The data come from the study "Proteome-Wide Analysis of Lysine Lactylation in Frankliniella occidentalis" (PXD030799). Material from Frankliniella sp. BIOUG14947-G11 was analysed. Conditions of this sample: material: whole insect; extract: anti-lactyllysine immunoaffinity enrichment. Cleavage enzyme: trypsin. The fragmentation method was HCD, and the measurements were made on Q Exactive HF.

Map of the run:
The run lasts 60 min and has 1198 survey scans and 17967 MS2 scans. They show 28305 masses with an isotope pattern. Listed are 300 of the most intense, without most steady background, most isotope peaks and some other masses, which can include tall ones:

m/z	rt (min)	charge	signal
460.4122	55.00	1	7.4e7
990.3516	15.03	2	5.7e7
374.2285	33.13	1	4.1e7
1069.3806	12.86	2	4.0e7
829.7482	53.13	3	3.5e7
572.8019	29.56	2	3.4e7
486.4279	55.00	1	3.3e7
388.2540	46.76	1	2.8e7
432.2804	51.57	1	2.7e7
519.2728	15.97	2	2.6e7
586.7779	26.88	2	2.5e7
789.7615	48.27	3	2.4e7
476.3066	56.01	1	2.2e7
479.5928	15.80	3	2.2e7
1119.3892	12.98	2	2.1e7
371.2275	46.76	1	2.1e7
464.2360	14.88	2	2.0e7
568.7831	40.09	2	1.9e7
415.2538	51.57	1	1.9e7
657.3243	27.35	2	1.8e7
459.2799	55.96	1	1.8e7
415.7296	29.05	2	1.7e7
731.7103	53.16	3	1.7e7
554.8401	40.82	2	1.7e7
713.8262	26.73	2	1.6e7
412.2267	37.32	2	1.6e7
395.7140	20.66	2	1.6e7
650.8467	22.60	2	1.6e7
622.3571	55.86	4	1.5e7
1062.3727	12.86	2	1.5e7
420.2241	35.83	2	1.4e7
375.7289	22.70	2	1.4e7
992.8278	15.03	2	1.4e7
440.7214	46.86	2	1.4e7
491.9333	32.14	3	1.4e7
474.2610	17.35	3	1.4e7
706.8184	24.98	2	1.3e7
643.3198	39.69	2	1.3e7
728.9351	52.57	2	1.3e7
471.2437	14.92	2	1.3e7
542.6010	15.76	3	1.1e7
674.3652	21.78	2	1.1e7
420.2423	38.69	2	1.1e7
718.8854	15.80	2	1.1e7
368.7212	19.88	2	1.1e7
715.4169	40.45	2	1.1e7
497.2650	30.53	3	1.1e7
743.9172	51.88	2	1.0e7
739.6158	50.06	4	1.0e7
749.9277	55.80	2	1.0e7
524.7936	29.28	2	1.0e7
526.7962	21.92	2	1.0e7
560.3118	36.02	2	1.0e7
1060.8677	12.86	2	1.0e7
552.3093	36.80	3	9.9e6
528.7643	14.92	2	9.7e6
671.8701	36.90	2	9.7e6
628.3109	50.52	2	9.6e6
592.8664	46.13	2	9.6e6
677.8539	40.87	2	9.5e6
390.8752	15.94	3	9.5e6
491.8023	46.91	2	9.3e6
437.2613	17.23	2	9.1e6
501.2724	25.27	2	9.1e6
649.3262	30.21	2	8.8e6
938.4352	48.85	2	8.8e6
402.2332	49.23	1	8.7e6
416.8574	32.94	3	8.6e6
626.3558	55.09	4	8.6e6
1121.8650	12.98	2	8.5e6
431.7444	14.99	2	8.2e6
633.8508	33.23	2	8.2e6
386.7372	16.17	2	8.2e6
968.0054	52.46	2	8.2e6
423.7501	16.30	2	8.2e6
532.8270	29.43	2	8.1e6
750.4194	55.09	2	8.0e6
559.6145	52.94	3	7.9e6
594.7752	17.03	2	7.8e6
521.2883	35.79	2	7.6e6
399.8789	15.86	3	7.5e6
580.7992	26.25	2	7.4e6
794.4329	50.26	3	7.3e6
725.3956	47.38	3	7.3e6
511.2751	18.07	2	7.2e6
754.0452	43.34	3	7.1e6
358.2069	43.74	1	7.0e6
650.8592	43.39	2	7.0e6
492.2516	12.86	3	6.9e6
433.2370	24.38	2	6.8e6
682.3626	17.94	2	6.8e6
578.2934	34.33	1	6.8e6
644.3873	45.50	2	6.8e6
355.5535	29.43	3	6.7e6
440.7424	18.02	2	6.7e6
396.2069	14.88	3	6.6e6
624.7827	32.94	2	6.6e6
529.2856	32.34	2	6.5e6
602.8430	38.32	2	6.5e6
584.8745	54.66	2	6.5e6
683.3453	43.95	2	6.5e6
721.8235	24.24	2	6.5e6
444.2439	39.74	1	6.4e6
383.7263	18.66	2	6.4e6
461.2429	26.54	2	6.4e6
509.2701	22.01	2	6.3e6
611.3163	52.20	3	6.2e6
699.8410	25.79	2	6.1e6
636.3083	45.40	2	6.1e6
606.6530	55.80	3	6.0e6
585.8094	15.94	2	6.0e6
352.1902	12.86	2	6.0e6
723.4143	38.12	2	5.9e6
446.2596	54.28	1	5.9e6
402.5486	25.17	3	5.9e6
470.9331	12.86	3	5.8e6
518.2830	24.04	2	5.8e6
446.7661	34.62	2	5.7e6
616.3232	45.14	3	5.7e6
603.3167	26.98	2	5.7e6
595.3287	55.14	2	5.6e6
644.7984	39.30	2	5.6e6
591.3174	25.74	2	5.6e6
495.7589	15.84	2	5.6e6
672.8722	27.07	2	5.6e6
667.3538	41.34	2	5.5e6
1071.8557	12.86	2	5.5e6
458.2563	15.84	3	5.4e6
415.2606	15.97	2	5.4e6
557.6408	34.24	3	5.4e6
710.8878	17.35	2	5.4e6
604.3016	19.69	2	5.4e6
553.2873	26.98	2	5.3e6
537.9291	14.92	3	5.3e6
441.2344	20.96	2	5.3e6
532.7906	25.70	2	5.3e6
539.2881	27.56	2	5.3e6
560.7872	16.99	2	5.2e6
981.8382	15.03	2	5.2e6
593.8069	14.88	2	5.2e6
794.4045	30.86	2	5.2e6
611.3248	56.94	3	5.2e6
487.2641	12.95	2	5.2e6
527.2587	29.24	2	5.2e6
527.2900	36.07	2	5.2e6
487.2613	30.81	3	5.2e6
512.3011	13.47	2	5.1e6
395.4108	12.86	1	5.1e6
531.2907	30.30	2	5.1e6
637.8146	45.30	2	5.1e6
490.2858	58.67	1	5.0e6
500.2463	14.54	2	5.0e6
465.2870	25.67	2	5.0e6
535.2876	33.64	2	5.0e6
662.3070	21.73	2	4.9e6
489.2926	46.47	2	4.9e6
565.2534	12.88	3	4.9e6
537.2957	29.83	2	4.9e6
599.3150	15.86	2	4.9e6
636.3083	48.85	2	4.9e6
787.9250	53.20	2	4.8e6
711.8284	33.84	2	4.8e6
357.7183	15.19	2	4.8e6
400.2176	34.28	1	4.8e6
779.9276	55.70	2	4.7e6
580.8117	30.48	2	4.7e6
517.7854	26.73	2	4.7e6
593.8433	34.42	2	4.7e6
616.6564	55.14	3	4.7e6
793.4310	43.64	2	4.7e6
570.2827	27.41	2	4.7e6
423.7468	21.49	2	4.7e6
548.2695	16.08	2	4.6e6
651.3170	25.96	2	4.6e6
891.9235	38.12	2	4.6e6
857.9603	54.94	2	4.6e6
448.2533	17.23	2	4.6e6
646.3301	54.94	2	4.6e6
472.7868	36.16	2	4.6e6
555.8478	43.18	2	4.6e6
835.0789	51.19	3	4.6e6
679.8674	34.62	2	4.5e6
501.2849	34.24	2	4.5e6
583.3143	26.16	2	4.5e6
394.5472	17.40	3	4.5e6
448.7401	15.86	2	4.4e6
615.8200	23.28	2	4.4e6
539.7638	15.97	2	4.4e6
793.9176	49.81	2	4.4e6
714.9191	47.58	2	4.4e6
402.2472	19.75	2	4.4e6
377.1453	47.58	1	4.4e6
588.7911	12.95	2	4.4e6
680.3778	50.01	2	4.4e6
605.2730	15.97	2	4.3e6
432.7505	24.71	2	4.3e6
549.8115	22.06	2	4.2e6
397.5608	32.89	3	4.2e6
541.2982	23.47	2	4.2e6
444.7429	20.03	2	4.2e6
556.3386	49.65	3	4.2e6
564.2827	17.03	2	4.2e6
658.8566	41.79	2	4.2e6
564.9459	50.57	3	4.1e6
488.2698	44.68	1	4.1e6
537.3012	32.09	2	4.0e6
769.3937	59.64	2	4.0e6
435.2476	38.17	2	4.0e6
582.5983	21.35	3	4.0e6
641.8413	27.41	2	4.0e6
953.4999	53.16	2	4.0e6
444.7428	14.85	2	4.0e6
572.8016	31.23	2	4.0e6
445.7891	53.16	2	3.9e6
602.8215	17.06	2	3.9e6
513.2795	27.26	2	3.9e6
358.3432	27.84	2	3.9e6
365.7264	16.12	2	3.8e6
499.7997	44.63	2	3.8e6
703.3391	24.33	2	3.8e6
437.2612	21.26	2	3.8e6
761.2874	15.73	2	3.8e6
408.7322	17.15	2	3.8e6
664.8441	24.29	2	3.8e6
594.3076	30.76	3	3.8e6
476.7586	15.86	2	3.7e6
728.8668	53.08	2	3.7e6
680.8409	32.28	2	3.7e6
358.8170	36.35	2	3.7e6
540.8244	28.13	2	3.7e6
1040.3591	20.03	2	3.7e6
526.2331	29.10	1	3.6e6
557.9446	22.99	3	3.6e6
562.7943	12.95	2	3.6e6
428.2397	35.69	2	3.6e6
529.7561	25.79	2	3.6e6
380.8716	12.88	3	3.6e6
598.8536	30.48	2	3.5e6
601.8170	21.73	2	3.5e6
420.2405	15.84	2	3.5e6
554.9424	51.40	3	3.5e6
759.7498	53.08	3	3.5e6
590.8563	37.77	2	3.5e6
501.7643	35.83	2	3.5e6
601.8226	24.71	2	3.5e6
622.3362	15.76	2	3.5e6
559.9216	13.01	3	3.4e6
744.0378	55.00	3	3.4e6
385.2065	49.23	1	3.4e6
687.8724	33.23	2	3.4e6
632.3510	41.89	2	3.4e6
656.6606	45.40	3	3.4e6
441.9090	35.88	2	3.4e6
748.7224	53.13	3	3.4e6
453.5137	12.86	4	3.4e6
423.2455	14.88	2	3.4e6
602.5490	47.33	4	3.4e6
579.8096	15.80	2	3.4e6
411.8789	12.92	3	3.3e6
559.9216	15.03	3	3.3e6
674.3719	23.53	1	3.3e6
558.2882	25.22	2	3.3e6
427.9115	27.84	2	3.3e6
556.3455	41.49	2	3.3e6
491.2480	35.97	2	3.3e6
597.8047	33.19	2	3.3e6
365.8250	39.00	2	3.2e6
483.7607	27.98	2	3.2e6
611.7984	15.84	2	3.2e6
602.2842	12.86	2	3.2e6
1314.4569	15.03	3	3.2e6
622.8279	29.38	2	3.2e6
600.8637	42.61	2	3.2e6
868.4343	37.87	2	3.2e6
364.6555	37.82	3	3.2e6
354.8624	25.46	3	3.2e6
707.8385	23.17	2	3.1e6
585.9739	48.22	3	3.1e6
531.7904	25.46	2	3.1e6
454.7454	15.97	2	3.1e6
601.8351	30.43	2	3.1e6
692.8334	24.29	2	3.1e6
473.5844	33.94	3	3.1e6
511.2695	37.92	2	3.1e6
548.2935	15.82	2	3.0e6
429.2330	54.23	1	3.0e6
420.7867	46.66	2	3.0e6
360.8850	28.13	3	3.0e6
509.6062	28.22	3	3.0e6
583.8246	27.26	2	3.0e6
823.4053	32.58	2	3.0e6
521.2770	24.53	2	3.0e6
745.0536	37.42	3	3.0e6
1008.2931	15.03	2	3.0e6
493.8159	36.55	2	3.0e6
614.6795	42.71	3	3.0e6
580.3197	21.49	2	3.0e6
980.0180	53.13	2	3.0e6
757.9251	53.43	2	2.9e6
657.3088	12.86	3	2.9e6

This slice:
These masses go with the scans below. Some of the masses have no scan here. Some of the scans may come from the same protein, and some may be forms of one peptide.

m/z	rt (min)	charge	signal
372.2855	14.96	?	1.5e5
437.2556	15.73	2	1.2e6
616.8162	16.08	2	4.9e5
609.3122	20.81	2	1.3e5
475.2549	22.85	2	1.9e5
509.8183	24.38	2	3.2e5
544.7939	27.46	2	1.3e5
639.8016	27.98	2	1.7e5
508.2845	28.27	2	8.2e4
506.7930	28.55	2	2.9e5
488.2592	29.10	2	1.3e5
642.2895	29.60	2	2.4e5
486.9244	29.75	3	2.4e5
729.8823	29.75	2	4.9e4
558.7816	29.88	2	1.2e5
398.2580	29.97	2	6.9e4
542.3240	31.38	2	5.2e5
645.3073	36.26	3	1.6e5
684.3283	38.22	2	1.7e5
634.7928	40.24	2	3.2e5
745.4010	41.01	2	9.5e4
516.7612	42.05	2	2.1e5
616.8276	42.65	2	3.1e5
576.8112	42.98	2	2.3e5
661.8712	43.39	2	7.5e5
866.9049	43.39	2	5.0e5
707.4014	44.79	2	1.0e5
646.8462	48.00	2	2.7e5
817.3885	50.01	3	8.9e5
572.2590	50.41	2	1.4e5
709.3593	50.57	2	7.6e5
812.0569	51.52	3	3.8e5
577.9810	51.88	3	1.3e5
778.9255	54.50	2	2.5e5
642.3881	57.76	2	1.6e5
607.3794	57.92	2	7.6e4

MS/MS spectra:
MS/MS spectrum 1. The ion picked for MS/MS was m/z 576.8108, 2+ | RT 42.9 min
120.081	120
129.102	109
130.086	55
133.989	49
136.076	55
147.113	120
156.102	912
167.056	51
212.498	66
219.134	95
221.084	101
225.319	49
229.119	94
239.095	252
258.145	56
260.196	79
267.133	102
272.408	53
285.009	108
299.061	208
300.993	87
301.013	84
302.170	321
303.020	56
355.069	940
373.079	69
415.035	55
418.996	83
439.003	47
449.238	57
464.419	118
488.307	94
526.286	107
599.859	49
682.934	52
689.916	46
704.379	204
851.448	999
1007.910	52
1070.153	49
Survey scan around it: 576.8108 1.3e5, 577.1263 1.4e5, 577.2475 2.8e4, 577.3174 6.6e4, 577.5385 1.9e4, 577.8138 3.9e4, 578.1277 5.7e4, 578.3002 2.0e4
Annotation: 147.11 is y1 +K | 260.20 is y2 +L | 488.31 is y4 +EV | 704.38 is y6 +TD | 851.45 is y7 +F | 526.29 is y8(2+) +K[Lactyl] | 302.17 is b2 +TK[Lactyl] | 449.24 is b3 +F | 129.10 is y1-18 | 130.09 is y1-17 | 267.13 is b4-17(2+) | 120.08 is Imm-F
Call: TK[Lactyl]FTDEVLK
Est. probability: 0.90

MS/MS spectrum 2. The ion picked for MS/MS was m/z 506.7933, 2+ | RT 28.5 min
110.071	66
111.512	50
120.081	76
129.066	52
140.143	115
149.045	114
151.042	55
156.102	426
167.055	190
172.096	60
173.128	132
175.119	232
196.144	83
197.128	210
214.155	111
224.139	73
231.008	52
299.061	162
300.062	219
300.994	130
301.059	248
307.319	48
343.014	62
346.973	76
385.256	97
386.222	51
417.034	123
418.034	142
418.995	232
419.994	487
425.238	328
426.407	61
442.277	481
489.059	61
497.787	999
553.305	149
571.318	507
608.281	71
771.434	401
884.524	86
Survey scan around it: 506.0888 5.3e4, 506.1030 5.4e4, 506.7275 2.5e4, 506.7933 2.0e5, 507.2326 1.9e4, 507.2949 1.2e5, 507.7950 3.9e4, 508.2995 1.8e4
Annotation: 175.12 is y1 +R | 385.26 is y3 +PL | 442.28 is y4 +G | 771.43 is y6 +K[Lactyl]E | 386.22 is y6(2+) | 884.52 is y7 +L | 224.14 is b2-18 | 425.24 is b3-17 | 553.31 is b4-18 | 214.16 is a2 | 497.79 is parent-18(2+)
Call: QLK[Lactyl]EGPLR
Est. probability: 0.90

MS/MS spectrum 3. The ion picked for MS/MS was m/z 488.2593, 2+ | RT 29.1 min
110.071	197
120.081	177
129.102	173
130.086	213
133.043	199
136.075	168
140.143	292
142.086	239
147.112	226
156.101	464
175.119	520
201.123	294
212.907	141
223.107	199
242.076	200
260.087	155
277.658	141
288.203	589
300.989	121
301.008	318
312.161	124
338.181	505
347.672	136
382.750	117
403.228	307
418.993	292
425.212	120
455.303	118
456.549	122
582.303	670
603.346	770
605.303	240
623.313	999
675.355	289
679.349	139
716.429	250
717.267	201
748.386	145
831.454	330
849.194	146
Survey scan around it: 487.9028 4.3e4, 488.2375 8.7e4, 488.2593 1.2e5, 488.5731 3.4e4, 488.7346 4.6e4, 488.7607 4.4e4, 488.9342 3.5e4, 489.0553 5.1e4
Annotation: 175.12 is y1 +R | 288.20 is y2 +I | 403.23 is y3 +D | 603.35 is y4 +K[Lactyl] | 716.43 is y5 +I | 831.45 is y6 +D | 260.09 is b3 +GSD | 242.08 is b3-18
Call: GSDIK[Lactyl]DIR
Est. probability: 0.90

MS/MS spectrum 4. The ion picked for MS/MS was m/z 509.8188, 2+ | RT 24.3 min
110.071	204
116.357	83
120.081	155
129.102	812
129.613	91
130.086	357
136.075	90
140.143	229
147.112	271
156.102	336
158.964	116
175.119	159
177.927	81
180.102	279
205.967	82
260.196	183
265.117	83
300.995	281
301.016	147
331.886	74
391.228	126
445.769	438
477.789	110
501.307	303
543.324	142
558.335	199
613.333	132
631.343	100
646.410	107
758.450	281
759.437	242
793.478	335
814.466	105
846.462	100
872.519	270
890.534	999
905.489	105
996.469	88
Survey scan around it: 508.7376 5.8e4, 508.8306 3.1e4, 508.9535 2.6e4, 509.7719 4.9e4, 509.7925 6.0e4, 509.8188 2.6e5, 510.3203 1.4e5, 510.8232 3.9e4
Annotation: 147.11 is y1 +K | 260.20 is y2 +L | 646.41 is y5 +K[Lactyl]SV | 793.48 is y6 +F | 890.53 is y7 +P | 445.77 is y7(2+) | 759.44 is b6 | 872.52 is b7 +L | 129.10 is y1-18 | 130.09 is y1-17 | 501.31 is parent-17(2+) | 631.34 is internal PFK[Lactyl]SV | 120.08 is Imm-F
Call: KPFK[Lactyl]SVLK
Est. probability: 0.85

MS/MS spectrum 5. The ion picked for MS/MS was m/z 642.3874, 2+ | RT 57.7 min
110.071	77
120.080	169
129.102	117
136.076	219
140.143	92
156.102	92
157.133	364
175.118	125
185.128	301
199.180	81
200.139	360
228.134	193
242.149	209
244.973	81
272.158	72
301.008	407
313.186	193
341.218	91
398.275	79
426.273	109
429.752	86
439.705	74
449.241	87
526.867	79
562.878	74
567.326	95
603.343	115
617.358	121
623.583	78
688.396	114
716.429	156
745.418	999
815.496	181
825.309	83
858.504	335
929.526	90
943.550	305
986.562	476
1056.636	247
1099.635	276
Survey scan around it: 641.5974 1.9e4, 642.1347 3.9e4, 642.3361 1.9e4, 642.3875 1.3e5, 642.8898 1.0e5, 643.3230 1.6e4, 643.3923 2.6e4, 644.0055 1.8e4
Annotation: 175.12 is y1 +R | 617.36 is y4 +LK[Lactyl]E | 688.40 is y5 +A | 745.42 is y6 +G | 858.50 is y7 +L | 429.75 is y7(2+) | 929.53 is y8 +A | 986.56 is y9 +G | 1099.64 is y10 +L | 185.13 is b2 +AI | 426.27 is b5 +LGA | 157.13 is a2 | 398.28 is a5 | 242.15 is internal LGA | 313.19 is internal ALGA
Call: AILGALGALK[Lactyl]ER
Est. probability: 0.90

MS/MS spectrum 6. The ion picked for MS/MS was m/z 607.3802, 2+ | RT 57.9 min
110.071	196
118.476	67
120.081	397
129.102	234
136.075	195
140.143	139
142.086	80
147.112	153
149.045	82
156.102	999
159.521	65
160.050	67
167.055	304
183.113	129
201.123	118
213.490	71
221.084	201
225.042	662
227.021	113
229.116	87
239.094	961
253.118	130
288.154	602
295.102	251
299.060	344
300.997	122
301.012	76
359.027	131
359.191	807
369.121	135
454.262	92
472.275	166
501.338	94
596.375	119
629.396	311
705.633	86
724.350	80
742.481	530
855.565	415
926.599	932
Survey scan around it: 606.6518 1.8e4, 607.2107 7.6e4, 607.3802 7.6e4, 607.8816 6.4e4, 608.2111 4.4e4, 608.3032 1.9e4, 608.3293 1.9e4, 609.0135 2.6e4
Annotation: 147.11 is y1 +K | 501.34 is y5 | 629.40 is y7 +GA | 742.48 is y8 +L | 855.57 is y9 +I | 926.60 is y10 +A | 288.15 is b2 +SK[Lactyl] | 359.19 is b3 +A | 472.28 is b4 +I | 129.10 is y1-18 | 454.26 is b4-18
Call: SK[Lactyl]AILGALGALK
Est. probability: 0.90

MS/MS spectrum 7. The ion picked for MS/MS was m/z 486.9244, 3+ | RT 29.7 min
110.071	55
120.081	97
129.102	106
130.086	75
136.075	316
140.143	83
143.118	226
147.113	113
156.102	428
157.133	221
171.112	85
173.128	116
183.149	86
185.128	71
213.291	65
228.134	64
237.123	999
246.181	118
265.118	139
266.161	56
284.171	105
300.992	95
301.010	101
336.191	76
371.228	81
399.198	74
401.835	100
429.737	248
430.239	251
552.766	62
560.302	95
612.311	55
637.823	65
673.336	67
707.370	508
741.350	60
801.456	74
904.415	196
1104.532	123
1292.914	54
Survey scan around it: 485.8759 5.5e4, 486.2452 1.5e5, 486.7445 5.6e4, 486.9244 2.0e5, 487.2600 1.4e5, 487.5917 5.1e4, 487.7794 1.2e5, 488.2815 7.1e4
Annotation: 147.11 is y1 +K | 284.17 is y2 +H | 399.20 is y3 +D | 612.31 is y5 +NV | 741.35 is y6 +E | 904.42 is y7 +Y | 1104.53 is y8 +K[Lactyl] | 552.77 is y8(2+) | 637.82 is y10(2+) +GI | 673.34 is y11(2+) +A | 185.13 is b2 +LA | 129.10 is y1-18 | 130.09 is y1-17 | 266.16 is y2-18 | 157.13 is a2 | 371.23 is internal GIK[Lactyl] | 110.07 is Imm-H | 136.08 is Imm-Y
Call: LAGIK[Lactyl]YENVDHK
Est. probability: 0.90

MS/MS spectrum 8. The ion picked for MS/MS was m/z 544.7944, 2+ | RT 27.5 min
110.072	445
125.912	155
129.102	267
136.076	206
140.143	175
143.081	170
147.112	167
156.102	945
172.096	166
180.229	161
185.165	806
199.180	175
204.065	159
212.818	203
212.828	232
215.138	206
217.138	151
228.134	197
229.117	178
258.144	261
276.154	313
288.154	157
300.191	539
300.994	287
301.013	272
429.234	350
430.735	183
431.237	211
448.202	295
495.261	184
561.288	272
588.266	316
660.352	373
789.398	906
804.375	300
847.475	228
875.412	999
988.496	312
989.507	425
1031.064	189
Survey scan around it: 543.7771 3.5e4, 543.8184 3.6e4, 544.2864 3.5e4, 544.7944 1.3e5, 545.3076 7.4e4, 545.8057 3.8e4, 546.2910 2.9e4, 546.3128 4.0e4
Annotation: 147.11 is y1 +K | 276.15 is y2 +E | 448.20 is y4 +GD | 561.29 is y5 +L | 660.35 is y6 +V | 789.40 is y7 +E | 989.51 is y8 +K[Lactyl] | 495.26 is y8(2+) | 300.19 is b2 +VK[Lactyl] | 429.23 is b3 +E | 129.10 is y1-18 | 258.14 is y2-18
Call: VK[Lactyl]EVLGDEK
Est. probability: 0.90

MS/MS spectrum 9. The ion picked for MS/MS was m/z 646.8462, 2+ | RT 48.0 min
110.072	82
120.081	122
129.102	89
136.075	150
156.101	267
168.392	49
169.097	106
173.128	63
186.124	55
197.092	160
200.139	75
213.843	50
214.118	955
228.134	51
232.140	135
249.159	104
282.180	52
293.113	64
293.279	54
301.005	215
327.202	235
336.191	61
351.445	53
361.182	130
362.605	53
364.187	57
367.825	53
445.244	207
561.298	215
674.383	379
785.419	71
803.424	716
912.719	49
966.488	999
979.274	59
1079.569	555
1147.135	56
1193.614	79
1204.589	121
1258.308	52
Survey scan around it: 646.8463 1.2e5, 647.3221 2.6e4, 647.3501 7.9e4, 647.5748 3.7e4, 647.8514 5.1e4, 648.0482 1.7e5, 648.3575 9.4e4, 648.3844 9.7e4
Annotation: 232.14 is y2 +GR | 361.18 is y3 +E | 561.30 is y4 +K[Lactyl] | 674.38 is y5 +L | 803.42 is y6 +E | 966.49 is y7 +Y | 1079.57 is y8 +L | 1193.61 is y9 +N | 214.12 is b2 +VN | 327.20 is b3 +L | 785.42 is y6-18 | 197.09 is b2-17 | 186.12 is a2 | 200.14 is internal NL-28 | 228.13 is internal NL | 293.11 is internal YE | 136.08 is Imm-Y
Call: VNLYELK[Lactyl]EGR
Est. probability: 0.90

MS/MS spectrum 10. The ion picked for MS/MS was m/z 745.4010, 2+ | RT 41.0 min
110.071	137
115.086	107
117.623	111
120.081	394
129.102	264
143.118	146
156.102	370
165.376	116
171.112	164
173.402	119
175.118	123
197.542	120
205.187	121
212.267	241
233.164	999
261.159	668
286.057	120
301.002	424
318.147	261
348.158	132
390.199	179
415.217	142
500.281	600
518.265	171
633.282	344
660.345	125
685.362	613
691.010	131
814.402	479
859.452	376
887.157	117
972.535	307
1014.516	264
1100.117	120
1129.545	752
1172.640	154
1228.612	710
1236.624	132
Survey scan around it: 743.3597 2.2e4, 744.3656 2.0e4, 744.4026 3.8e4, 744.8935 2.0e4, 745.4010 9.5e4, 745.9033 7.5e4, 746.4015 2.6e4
Annotation: 261.16 is y3 +GGK | 390.20 is y4 +E | 633.28 is y6 +NE | 859.45 is y8 +LI | 972.54 is y9 +L | 1172.64 is y10 +K[Lactyl] | 660.35 is y11(2+) +M[Oxidation] | 171.11 is b2 +AV | 318.15 is b3 +M[Oxidation] | 518.27 is b4 +K[Lactyl] | 129.10 is y1-18 | 143.12 is a2
Call: AVM[Oxidation]K[Lactyl]LLINEEGGK
Est. probability: 0.90

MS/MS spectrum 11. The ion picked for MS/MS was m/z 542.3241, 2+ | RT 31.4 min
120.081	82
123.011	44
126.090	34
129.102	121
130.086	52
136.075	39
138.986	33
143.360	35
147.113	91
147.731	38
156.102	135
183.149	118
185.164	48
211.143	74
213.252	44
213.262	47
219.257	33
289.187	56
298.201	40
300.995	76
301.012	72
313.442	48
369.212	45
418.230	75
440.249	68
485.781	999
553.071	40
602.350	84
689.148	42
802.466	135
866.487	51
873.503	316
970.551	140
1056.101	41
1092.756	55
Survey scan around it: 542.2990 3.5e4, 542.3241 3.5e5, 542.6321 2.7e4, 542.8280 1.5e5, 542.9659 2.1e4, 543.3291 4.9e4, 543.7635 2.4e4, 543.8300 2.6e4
Annotation: 147.11 is y1 +K | 289.19 is y3 +AA | 418.23 is y4 +E | 602.35 is y6 +AI | 802.47 is y7 +K[Lactyl] | 873.50 is y8 +A | 970.55 is y9 +P | 485.78 is y9(2+) | 211.14 is b2 +LP | 866.49 is b8 | 129.10 is y1-18 | 130.09 is y1-17 | 183.15 is a2 | 369.21 is internal PAK[Lactyl] | 440.25 is internal PAK[Lactyl]A
Call: LPAK[Lactyl]AIEAAK
Est. probability: 0.90

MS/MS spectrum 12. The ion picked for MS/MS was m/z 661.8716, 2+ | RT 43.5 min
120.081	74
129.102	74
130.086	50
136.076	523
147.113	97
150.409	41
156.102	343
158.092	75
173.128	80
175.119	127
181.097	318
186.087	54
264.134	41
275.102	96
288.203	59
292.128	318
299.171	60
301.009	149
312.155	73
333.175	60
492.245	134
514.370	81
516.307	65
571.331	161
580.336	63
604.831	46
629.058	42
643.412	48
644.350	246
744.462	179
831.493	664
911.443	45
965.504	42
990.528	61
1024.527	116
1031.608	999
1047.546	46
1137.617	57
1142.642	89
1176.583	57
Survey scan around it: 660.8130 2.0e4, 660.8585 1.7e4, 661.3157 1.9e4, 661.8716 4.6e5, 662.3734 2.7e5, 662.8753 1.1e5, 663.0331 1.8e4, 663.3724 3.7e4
Annotation: 175.12 is y1 +R | 288.20 is y2 +I | 514.37 is y4 +LL | 643.41 is y5 +E | 744.46 is y6 +T | 831.49 is y7 +S | 1031.61 is y8 +K[Lactyl] | 516.31 is y8(2+) | 580.34 is y9(2+) +Q | 292.13 is b2 +YQ | 492.25 is b3 +K[Lactyl] | 158.09 is y1-17 | 1142.64 is y9-17 | 571.33 is y9-18(2+) | 275.10 is b2-17 | 264.13 is a2 | 136.08 is Imm-Y
Call: YQK[Lactyl]STELLIR
Est. probability: 0.90

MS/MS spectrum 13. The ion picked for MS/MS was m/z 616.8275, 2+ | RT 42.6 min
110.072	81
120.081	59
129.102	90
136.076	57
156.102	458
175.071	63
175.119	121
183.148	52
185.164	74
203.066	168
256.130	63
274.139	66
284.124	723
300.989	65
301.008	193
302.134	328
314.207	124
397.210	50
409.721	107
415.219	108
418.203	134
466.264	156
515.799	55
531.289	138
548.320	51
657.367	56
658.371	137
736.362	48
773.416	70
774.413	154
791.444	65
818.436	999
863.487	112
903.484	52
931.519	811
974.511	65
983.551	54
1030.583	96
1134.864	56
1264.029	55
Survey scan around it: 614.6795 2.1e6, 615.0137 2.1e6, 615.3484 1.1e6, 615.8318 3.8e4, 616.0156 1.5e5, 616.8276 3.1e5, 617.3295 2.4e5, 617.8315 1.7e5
Annotation: 175.12 is y1 +R | 418.20 is y3 +NE | 531.29 is y4 +L | 818.44 is y6 +K[Lactyl]S | 409.72 is y6(2+) | 931.52 is y7 +L | 466.26 is y7(2+) | 1030.58 is y8 +V | 515.80 is y8(2+) | 203.07 is b2 +DS | 302.13 is b3 +V | 415.22 is b4 +L | 284.12 is b3-18 | 397.21 is b4-18 | 175.07 is a2 | 274.14 is a3 | 314.21 is internal LK[Lactyl]
Call: DSVLK[Lactyl]SLNER
Est. probability: 0.85

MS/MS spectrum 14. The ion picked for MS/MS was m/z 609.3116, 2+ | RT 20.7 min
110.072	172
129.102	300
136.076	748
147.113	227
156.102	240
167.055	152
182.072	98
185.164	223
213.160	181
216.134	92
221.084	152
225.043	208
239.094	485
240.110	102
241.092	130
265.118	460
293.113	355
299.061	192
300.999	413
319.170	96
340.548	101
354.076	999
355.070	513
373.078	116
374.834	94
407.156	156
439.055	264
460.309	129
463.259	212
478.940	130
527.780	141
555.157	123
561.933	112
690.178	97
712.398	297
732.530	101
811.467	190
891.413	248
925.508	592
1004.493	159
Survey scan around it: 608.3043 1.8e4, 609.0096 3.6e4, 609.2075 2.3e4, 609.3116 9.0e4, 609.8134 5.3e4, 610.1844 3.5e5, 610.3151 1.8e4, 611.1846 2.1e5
Annotation: 147.11 is y1 +K | 460.31 is y3 +K[Lactyl]L | 712.40 is y5 +DH | 811.47 is y6 +V | 925.51 is y7 +N | 463.26 is y7(2+) | 527.78 is y8(2+) +E | 293.11 is b2 +YE | 407.16 is b3 +N | 129.10 is y1-18 | 265.12 is a2 | 110.07 is Imm-H | 136.08 is Imm-Y
Call: YENVDHK[Lactyl]LK
Est. probability: 0.90

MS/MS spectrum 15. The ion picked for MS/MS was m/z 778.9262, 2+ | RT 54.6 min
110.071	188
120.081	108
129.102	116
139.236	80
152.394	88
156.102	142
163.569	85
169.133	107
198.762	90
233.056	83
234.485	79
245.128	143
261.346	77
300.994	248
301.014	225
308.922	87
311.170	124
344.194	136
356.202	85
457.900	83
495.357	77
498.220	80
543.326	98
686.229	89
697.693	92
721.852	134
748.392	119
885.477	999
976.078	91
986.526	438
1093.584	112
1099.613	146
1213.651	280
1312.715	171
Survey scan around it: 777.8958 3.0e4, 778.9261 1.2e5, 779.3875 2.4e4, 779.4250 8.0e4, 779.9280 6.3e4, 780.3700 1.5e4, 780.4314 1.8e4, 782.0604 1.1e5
Annotation: 885.48 is y8 | 986.53 is y9 +T | 1099.61 is y10 +L | 1213.65 is y11 +N | 1312.72 is y12 +V | 245.13 is b2 +FP | 344.19 is b3 +V | 311.17 is internal PVN | 120.08 is Imm-F
Call: FPVNLTPGENVITR
Est. probability: 0.90

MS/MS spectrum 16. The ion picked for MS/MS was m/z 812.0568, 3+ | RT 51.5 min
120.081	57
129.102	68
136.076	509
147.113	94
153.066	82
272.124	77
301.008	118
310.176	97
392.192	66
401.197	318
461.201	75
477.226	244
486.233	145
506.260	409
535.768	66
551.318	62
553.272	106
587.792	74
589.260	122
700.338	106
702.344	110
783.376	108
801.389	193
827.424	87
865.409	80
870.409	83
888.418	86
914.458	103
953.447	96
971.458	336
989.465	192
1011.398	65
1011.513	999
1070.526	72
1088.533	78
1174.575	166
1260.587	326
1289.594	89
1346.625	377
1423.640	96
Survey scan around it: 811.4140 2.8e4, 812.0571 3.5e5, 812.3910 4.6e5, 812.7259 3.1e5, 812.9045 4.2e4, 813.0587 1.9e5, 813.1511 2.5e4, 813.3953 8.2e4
Annotation: 147.11 is y1 +K | 310.18 is y2 +Y | 551.32 is y4 +QI | 827.42 is y6 +FE | 914.46 is y7 +S | 1011.51 is y8 +P | 506.26 is y8(2+) | 1174.58 is y9 +Y | 587.79 is y9(2+) | 1289.59 is y10 +D | 1346.63 is y11 +G | 553.27 is b4 | 700.34 is b5 +F | 801.39 is b6 +T | 401.20 is b6(2+) | 888.42 is b7 +S | 989.47 is b8 +T | 1088.53 is b9 +V | 1260.59 is b11 +GD | 1423.64 is b12 +Y | 129.10 is y1-18 | 783.38 is b6-18 | 392.19 is b6-18(2+) | 870.41 is b7-18 | 971.46 is b8-18 | 486.23 is b8-18(2+) | 1070.53 is b9-18 | 535.77 is b9-18(2+) | 272.12 is internal VGD | 461.20 is internal PSFE | 589.26 is internal PSFEQ | 702.34 is internal PSFEQI | 120.08 is Imm-F | 136.08 is Imm-Y
Call: HSK[Lactyl]QFTSTVGDYPSFEQIYK
Est. probability: 0.90

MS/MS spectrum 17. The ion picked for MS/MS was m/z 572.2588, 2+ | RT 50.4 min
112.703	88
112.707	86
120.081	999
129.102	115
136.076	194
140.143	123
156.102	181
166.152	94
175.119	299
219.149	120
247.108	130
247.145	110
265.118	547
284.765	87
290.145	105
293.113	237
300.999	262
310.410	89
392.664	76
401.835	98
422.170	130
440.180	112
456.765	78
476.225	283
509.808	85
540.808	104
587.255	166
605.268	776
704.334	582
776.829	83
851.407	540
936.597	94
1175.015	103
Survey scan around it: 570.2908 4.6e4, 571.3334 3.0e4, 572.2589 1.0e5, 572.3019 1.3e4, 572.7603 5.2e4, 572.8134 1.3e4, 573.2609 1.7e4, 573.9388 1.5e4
Annotation: 175.12 is y1 +R | 290.15 is y2 +D | 476.23 is y3 +W | 605.27 is y4 +E | 704.33 is y5 +V | 851.41 is y6 +F | 293.11 is b2 +EY | 440.18 is b3 +F | 587.26 is y4-18 | 422.17 is b3-18 | 265.12 is a2 | 219.15 is internal FV-28 | 247.15 is internal FV | 120.08 is Imm-F | 136.08 is Imm-Y
Call: EYFVEWDR
Est. probability: 0.99

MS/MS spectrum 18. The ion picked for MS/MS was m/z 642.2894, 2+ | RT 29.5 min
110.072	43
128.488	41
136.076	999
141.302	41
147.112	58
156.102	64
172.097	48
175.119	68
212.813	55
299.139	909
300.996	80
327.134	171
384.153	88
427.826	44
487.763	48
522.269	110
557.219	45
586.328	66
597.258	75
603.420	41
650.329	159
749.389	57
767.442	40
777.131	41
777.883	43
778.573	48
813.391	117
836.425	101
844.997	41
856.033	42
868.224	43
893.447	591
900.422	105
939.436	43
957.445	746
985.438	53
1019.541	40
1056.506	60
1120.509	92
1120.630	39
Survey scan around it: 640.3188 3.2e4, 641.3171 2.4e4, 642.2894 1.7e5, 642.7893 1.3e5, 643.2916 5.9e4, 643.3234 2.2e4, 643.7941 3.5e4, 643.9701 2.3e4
Annotation: 175.12 is y1 +R | 522.27 is y4 +SM[Oxidation]L | 650.33 is y5 +Q | 813.39 is y6 +Y | 900.42 is y7 +S | 957.45 is y8 +G | 1120.51 is y9 +Y | 327.13 is b2 +YY | 384.15 is b3 +G | 586.33 is y5-64 | 749.39 is y6-64 | 836.43 is y7-64 | 893.45 is y8-64 | 939.44 is y8-18 | 1056.51 is y9-64 | 299.14 is a2 | 136.08 is Imm-Y
Call: YYGSYQSM[Oxidation]LR
Est. probability: 0.99

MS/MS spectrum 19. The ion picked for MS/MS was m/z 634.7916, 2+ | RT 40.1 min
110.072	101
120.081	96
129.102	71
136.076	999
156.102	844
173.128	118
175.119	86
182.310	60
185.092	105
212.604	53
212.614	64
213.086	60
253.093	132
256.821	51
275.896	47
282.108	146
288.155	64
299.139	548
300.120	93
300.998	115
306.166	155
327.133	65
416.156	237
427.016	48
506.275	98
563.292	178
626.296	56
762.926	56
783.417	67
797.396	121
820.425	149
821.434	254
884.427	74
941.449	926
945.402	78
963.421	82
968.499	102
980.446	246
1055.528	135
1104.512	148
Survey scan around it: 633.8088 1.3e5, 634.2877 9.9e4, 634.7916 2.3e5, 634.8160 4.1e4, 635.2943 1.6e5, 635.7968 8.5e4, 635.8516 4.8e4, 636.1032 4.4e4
Annotation: 175.12 is y1 +R | 506.28 is y4 +SML | 797.40 is y6 +YQ | 884.43 is y7 +S | 941.45 is y8 +G | 1104.51 is y9 +Y | 327.13 is b2 +YY | 299.14 is a2 | 136.08 is Imm-Y
Call: YYGSYQSMLR picked at isotope +1
Est. probability: 0.99

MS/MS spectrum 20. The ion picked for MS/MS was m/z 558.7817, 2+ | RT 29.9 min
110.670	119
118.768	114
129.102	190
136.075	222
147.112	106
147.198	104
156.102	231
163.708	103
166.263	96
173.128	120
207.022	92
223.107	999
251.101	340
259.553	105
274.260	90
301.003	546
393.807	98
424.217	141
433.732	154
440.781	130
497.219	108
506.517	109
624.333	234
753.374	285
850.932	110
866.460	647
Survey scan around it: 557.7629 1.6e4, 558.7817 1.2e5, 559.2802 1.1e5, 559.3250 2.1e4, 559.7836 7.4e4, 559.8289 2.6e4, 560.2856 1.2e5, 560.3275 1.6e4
Annotation: 147.11 is y1 +K | 424.22 is y3 +NY | 624.33 is y4 +K[Lactyl] | 753.37 is y5 +E | 866.46 is y6 +L | 433.73 is y6(2+) | 251.10 is b2 +SY | 129.10 is y1-18 | 223.11 is a2 | 136.08 is Imm-Y
Call: SYLEK[Lactyl]NYK
Est. probability: 0.90

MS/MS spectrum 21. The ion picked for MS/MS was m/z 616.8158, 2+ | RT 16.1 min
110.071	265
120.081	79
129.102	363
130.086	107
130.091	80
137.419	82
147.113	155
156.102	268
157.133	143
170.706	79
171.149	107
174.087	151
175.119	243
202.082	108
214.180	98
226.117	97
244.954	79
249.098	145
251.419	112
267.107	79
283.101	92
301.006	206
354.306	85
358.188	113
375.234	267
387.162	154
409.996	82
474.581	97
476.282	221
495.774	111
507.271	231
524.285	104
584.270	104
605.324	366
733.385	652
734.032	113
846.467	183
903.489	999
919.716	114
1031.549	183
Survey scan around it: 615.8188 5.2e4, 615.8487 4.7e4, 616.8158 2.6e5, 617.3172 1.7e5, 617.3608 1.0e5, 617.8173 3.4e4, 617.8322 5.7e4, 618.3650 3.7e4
Annotation: 175.12 is y1 +R | 375.23 is y2 +K[Lactyl] | 476.28 is y3 +T | 605.32 is y4 +E | 733.39 is y5 +Q | 846.47 is y6 +L | 903.49 is y7 +G | 1031.55 is y8 +Q | 202.08 is b2 +NS | 387.16 is b4 +QG | 358.19 is y5-18(2+) | 507.27 is y8-18(2+) | 174.09 is a2
Call: NSQGLQETK[Lactyl]R
Est. probability: 0.90

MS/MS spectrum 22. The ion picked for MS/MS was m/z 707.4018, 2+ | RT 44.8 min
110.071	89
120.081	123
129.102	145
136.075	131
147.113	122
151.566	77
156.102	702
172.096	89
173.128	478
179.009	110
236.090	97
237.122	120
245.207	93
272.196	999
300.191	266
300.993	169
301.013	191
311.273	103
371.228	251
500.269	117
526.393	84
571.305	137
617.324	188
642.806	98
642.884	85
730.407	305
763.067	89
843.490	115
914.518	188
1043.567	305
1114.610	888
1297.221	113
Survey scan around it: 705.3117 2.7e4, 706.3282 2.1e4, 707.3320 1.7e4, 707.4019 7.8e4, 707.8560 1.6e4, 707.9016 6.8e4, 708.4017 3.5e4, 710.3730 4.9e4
Annotation: 147.11 is y1 +K | 617.32 is y6 | 730.41 is y7 +I | 843.49 is y8 +L | 914.52 is y9 +A | 1043.57 is y10 +E | 1114.61 is y11 +A | 300.19 is b2 +K[Lactyl]V | 371.23 is b3 +A | 500.27 is b4 +E | 571.31 is b5 +A | 129.10 is y1-18 | 173.13 is a1 | 272.20 is a2
Call: K[Lactyl]VAEALIDNAAVK
Est. probability: 0.90

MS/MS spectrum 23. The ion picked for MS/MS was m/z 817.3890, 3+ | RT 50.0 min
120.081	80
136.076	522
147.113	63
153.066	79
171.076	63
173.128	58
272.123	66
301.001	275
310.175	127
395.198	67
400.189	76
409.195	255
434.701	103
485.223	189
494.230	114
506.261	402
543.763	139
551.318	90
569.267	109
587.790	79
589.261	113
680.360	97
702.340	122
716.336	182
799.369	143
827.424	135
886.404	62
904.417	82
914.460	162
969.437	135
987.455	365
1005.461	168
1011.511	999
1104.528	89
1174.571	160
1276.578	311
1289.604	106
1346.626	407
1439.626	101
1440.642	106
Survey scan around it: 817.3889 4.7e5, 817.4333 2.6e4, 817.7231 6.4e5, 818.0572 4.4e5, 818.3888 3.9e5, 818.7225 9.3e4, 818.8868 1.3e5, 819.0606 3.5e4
Annotation: 147.11 is y1 +K | 310.18 is y2 +Y | 551.32 is y4 +QI | 680.36 is y5 +E | 827.42 is y6 +F | 914.46 is y7 +S | 1011.51 is y8 +P | 506.26 is y8(2+) | 1174.57 is y9 +Y | 587.79 is y9(2+) | 1289.60 is y10 +D | 1346.63 is y11 +G | 1104.53 is y18-17(2+) | 799.37 is b6-17 | 400.19 is b6-17(2+) | 543.76 is b9-17(2+) | 272.12 is internal VGD | 589.26 is internal PSFEQ | 702.34 is internal PSFEQI | 120.08 is Imm-F | 136.08 is Imm-Y
Call: HSK[hydroxyisobutyryl]Q[Deamidated]FTSTVGDYPSFEQIYK picked at isotope +1
Est. probability: 0.85
Also possible: HSK[hydroxyisobutyryl]QFTSTVGDYPSFEQIYK picked at isotope +2 0.05
Deamidation and a 13C precursor both add about 1 Da.

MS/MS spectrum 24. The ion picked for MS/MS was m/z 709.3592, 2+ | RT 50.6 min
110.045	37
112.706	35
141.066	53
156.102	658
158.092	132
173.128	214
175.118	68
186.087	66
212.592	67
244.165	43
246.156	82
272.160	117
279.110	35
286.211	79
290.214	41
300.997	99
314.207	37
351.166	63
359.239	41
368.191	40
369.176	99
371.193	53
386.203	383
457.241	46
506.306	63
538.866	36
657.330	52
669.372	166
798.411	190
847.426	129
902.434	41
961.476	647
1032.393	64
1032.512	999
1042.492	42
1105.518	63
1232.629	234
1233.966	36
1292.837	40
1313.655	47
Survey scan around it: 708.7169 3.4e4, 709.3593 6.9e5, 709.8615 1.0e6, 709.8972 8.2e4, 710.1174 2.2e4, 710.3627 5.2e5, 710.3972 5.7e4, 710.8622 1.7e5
Annotation: 175.12 is y1 +R | 246.16 is y2 +A | 359.24 is y3 +I | 506.31 is y4 +F | 669.37 is y5 +Y | 798.41 is y6 +E | 961.48 is y7 +Y | 1032.51 is y8 +A | 1232.63 is y9 +K[Lactyl] | 186.09 is b2 +NA | 386.20 is b3 +K[Lactyl] | 457.24 is b4 +A | 368.19 is b3-18 | 369.18 is b3-17 | 158.09 is a2 | 244.17 is internal AK[Lactyl]-28 | 272.16 is internal AK[Lactyl]
Call: NAK[Lactyl]AYEYFIAR
Est. probability: 0.90

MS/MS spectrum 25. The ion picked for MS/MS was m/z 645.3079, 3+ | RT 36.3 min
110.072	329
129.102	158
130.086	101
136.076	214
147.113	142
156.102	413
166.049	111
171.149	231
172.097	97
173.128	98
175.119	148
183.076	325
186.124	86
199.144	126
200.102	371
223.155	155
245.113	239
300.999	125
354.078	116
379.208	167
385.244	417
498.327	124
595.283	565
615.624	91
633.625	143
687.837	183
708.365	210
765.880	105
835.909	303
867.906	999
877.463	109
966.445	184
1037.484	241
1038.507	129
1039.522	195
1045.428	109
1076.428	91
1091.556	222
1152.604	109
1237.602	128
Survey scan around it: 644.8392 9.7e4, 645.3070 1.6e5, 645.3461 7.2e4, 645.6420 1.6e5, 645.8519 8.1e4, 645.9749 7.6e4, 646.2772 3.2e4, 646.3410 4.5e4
Annotation: 175.12 is y1 +R | 379.21 is y3 +FG | 595.28 is y5 +SE | 708.37 is y6 +I | 966.45 is y8 +EE | 1037.48 is y9 +A | 1237.60 is y10 +K[Lactyl] | 687.84 is y11(2+) +H | 765.88 is y13(2+) +GV | 867.91 is y15(2+) +GM[Oxidation] | 200.10 is b2 +AQ | 835.91 is y15-64(2+) | 183.08 is b2-17 | 110.07 is Imm-H
Call: AQGM[Oxidation]GVHK[Lactyl]AEEISEFGR
Est. probability: 0.90

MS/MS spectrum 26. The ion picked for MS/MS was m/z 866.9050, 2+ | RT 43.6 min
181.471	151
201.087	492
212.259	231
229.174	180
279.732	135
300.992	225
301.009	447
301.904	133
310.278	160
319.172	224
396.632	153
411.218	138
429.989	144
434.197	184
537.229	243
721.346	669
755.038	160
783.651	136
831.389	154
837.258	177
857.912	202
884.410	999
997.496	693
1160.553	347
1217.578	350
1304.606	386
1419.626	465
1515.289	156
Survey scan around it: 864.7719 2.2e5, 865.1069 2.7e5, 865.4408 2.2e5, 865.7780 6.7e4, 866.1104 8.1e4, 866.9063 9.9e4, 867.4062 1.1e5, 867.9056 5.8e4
Annotation: 319.17 is y3 +GSR | 434.20 is y4 +D | 721.35 is y6 +SK[Lactyl] | 884.41 is y7 +Y | 997.50 is y8 +I | 1160.55 is y9 +Y | 1217.58 is y10 +G | 1304.61 is y11 +S | 1419.63 is y12 +D | 201.09 is b2 +EA | 831.39 is b8-18
Call: EAIDSGYIYSK[Lactyl]DGSR
Est. probability: 0.90

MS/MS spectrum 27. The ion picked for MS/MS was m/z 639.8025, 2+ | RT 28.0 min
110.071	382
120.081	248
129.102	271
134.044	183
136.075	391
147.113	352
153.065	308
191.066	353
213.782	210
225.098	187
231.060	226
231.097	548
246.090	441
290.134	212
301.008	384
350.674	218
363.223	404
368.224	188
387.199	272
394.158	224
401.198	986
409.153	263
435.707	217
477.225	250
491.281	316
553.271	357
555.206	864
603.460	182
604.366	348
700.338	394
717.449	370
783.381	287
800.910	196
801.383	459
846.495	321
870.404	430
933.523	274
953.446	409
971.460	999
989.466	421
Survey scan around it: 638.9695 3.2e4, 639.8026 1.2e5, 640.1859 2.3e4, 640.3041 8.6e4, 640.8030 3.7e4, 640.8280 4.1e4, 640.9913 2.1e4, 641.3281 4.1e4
Compared with scan 16, this peptide measures about 1155.56 Da lighter. Recurring here: that scan's b4, b5, b6, b6(2+) and b8. Shifted by that mass: that scan's y11 to 191.07 (y2 here).
Annotation: 134.04 is y1 +D | 191.07 is y2 +G | 290.13 is y3 +V | 225.10 is b2 +HS | 553.27 is b4 +K[Lactyl]Q | 700.34 is b5 +F | 350.67 is b5(2+) | 801.38 is b6 +T | 401.20 is b6(2+) | 989.47 is b8 +ST | 783.38 is b6-18 | 870.40 is b7-18 | 435.71 is b7-18(2+) | 971.46 is b8-18 | 110.07 is Imm-H | 120.08 is Imm-F
Call: HSK[Lactyl]QFTSTVGD
Est. probability: 0.90

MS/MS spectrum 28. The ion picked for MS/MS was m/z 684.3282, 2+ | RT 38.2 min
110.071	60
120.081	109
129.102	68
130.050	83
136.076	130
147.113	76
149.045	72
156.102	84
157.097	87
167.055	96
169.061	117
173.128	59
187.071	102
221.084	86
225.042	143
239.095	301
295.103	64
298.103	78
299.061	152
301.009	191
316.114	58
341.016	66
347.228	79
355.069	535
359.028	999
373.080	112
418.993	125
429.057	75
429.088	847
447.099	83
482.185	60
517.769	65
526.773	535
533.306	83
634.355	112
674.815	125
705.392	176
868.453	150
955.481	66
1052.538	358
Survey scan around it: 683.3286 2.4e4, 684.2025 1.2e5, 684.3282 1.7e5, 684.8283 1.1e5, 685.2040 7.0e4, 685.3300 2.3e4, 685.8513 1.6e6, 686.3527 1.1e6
Annotation: 147.11 is y1 +K | 347.23 is y2 +K[Lactyl] | 533.31 is y3 +W | 634.36 is y4 +T | 705.39 is y5 +A | 868.45 is y6 +Y | 955.48 is y7 +S | 1052.54 is y8 +P | 526.77 is y8(2+) | 187.07 is b2 +EG | 316.11 is b3 +E | 129.10 is y1-18 | 517.77 is y8-18(2+) | 169.06 is b2-18 | 298.10 is b3-18 | 482.19 is b5-18 | 136.08 is Imm-Y
Call: EGEPSYATWK[Lactyl]K
Est. probability: 0.90

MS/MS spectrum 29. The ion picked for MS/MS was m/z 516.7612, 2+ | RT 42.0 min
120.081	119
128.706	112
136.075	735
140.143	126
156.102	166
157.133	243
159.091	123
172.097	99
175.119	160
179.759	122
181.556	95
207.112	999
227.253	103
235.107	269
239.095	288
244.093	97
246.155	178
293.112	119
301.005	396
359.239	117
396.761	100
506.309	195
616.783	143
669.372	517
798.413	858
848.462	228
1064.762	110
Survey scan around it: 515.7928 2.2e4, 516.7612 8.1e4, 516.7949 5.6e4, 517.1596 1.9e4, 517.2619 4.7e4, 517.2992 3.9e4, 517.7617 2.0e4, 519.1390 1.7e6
Relative to scan 24, the neutral mass is about 385.20 Da lighter. Recurring here: that scan's y1, y2, y3, y4, y5 and y6.
Annotation: 175.12 is y1 +R | 246.16 is y2 +A | 359.24 is y3 +I | 506.31 is y4 +F | 669.37 is y5 +Y | 798.41 is y6 +E | 235.11 is b2 +AY | 207.11 is a2 | 293.11 is internal YE | 120.08 is Imm-F | 136.08 is Imm-Y
Call: AYEYFIAR
Est. probability: 0.99

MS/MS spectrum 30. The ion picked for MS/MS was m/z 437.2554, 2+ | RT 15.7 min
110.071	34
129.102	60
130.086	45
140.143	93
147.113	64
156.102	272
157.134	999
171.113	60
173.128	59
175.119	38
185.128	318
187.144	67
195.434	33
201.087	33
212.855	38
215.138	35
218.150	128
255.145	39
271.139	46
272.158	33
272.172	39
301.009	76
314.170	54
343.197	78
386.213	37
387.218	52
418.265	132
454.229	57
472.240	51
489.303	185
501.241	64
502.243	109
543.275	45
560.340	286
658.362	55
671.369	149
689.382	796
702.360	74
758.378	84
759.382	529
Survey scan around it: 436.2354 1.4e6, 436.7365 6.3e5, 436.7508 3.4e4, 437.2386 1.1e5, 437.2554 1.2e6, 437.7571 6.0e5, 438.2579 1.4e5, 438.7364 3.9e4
Annotation: 147.11 is y1 +K | 218.15 is y2 +A | 418.27 is y3 +K[Lactyl] | 489.30 is y4 +A | 560.34 is y5 +A | 689.38 is y6 +E | 185.13 is b2 +AI | 314.17 is b3 +E | 129.10 is y1-18 | 130.09 is y1-17 | 272.16 is y5-17(2+) | 671.37 is y6-18 | 157.13 is a2 | 201.09 is internal EA | 343.20 is internal AAK[Lactyl] | 472.24 is internal EAAK[Lactyl]
Call: AIEAAK[Lactyl]AK
Est. probability: 0.90

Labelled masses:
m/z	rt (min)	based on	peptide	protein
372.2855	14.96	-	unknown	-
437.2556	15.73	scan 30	AIEAAK[Lactyl]AK	alanine transaminase (A0A9C6XR38)
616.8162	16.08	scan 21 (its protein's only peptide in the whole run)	NSQGLQETK[Lactyl]R	Sepiapterin reductase (A0A6J1SLF5) (rests on one peptide)
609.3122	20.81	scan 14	YENVDHK[Lactyl]LK	Failed axon connections (A0A6J1S634)
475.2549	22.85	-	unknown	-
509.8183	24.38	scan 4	KPFK[Lactyl]SVLK	a variant or close relative of alanine transaminase (A0A9C6XR38)
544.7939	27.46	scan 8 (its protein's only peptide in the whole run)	VK[Lactyl]EVLGDEK	Dihydropteridine reductase (A0A6J1T2S2) (rests on one peptide)
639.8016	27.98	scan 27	HSK[Lactyl]QFTSTVGD	Allergen Cr-PI-like (A0A6J1SMP2)
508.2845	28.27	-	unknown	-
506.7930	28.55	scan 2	QLK[Lactyl]EGPLR	Aminomethyltransferase (A0A6J1RSE4)
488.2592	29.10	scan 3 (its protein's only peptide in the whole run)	GSDIK[Lactyl]DIR	Protein LSM14 homolog B-B (A0A9C6UAJ7) (rests on one peptide)
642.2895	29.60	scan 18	YYGSYQSM[Oxidation]LR	Allergen Cr-PI-like (A0A6J1SMP2)
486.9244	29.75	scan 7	LAGIK[Lactyl]YENVDHK	Failed axon connections (A0A6J1S634)
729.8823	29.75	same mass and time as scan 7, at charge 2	LAGIK[Lactyl]YENVDHK	Failed axon connections (A0A6J1S634)
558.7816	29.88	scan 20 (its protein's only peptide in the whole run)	SYLEK[Lactyl]NYK	Proteasome subunit alpha type (A0A6J1T960) (rests on one peptide)
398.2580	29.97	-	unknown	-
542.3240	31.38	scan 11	LPAK[Lactyl]AIEAAK	alanine transaminase (A0A9C6XR38)
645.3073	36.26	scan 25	AQGM[Oxidation]GVHK[Lactyl]AEEISEFGR	Failed axon connections (A0A6J1S634)
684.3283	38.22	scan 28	EGEPSYATWK[Lactyl]K	alanine transaminase (A0A9C6XR38)
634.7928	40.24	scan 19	YYGSYQSMLR picked at isotope +1	Allergen Cr-PI-like (A0A6J1SMP2)
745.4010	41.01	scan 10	AVM[Oxidation]K[Lactyl]LLINEEGGK	alanine transaminase (A0A9C6XR38)
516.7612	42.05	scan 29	AYEYFIAR	Allergen Cr-PI-like (A0A6J1SMP2)
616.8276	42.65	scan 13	DSVLK[Lactyl]SLNER	alanine transaminase (A0A9C6XR38)
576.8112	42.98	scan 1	TK[Lactyl]FTDEVLK	Failed axon connections (A0A6J1S634)
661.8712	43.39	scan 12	YQK[Lactyl]STELLIR	Histone H3 (A0A6J1SS14)
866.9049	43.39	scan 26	EAIDSGYIYSK[Lactyl]DGSR	Allergen Cr-PI-like (A0A6J1SMP2)
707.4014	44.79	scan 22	K[Lactyl]VAEALIDNAAVK	Aminomethyltransferase (A0A6J1RSE4)
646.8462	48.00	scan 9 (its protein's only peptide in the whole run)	VNLYELK[Lactyl]EGR	Proteasome subunit beta (A0A9C6XTV8) (rests on one peptide)
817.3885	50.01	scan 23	HSK[hydroxyisobutyryl]Q[Deamidated]FTSTVGDYPSFEQIYK picked at isotope +1	Allergen Cr-PI-like (A0A6J1SMP2)
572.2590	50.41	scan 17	EYFVEWDR	Allergen Cr-PI-like (A0A6J1SMP2)
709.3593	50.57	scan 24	NAK[Lactyl]AYEYFIAR	Allergen Cr-PI-like (A0A6J1SMP2)
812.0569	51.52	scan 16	HSK[Lactyl]QFTSTVGDYPSFEQIYK	Allergen Cr-PI-like (A0A6J1SMP2)
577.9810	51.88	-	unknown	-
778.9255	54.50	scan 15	FPVNLTPGENVITR	Allergen Cr-PI-like (A0A6J1SMP2)
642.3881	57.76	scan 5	AILGALGALK[Lactyl]ER	UDP-glycosyltransferase UGT5 (A0A9C6XTN2)
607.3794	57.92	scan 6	SK[Lactyl]AILGALGALK	UDP-glycosyltransferase UGT5 (A0A9C6XTN2)

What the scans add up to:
- Scans 1, 7, 14 and 25: 4 peptides of Failed axon connections (LOC113204935, A0A6J1S634, Frankliniella occidentalis). These scans cover residues 111-124, 192-200 and 237-253 of its 405 residues.
- Scans 2 and 22: 2 peptides of Aminomethyltransferase (LOC113201701, A0A6J1RSE4, Frankliniella occidentalis). These scans cover residues 286-298 and 355-362 of its 453 residues.
- Scans 4, 10, 11, 13, 28 and 30: 6 peptides of alanine transaminase (LOC113203481, A0A9C6XR38, Frankliniella occidentalis) or of its close relatives.
- Scans 5 and 6: 2 peptides of UDP-glycosyltransferase UGT5 (LOC113214833, A0A9C6XTN2, Frankliniella occidentalis). These scans cover residues 321-334 of its 530 residues.
- Scans 15, 16, 17, 18, 19, 23, 24, 26, 27 and 29: 8 peptides of Allergen Cr-PI-like (LOC113208947, A0A6J1SMP2, Frankliniella occidentalis). These scans cover residues 236-246, 494-508, 536-545 and 724-765 of its 884 residues.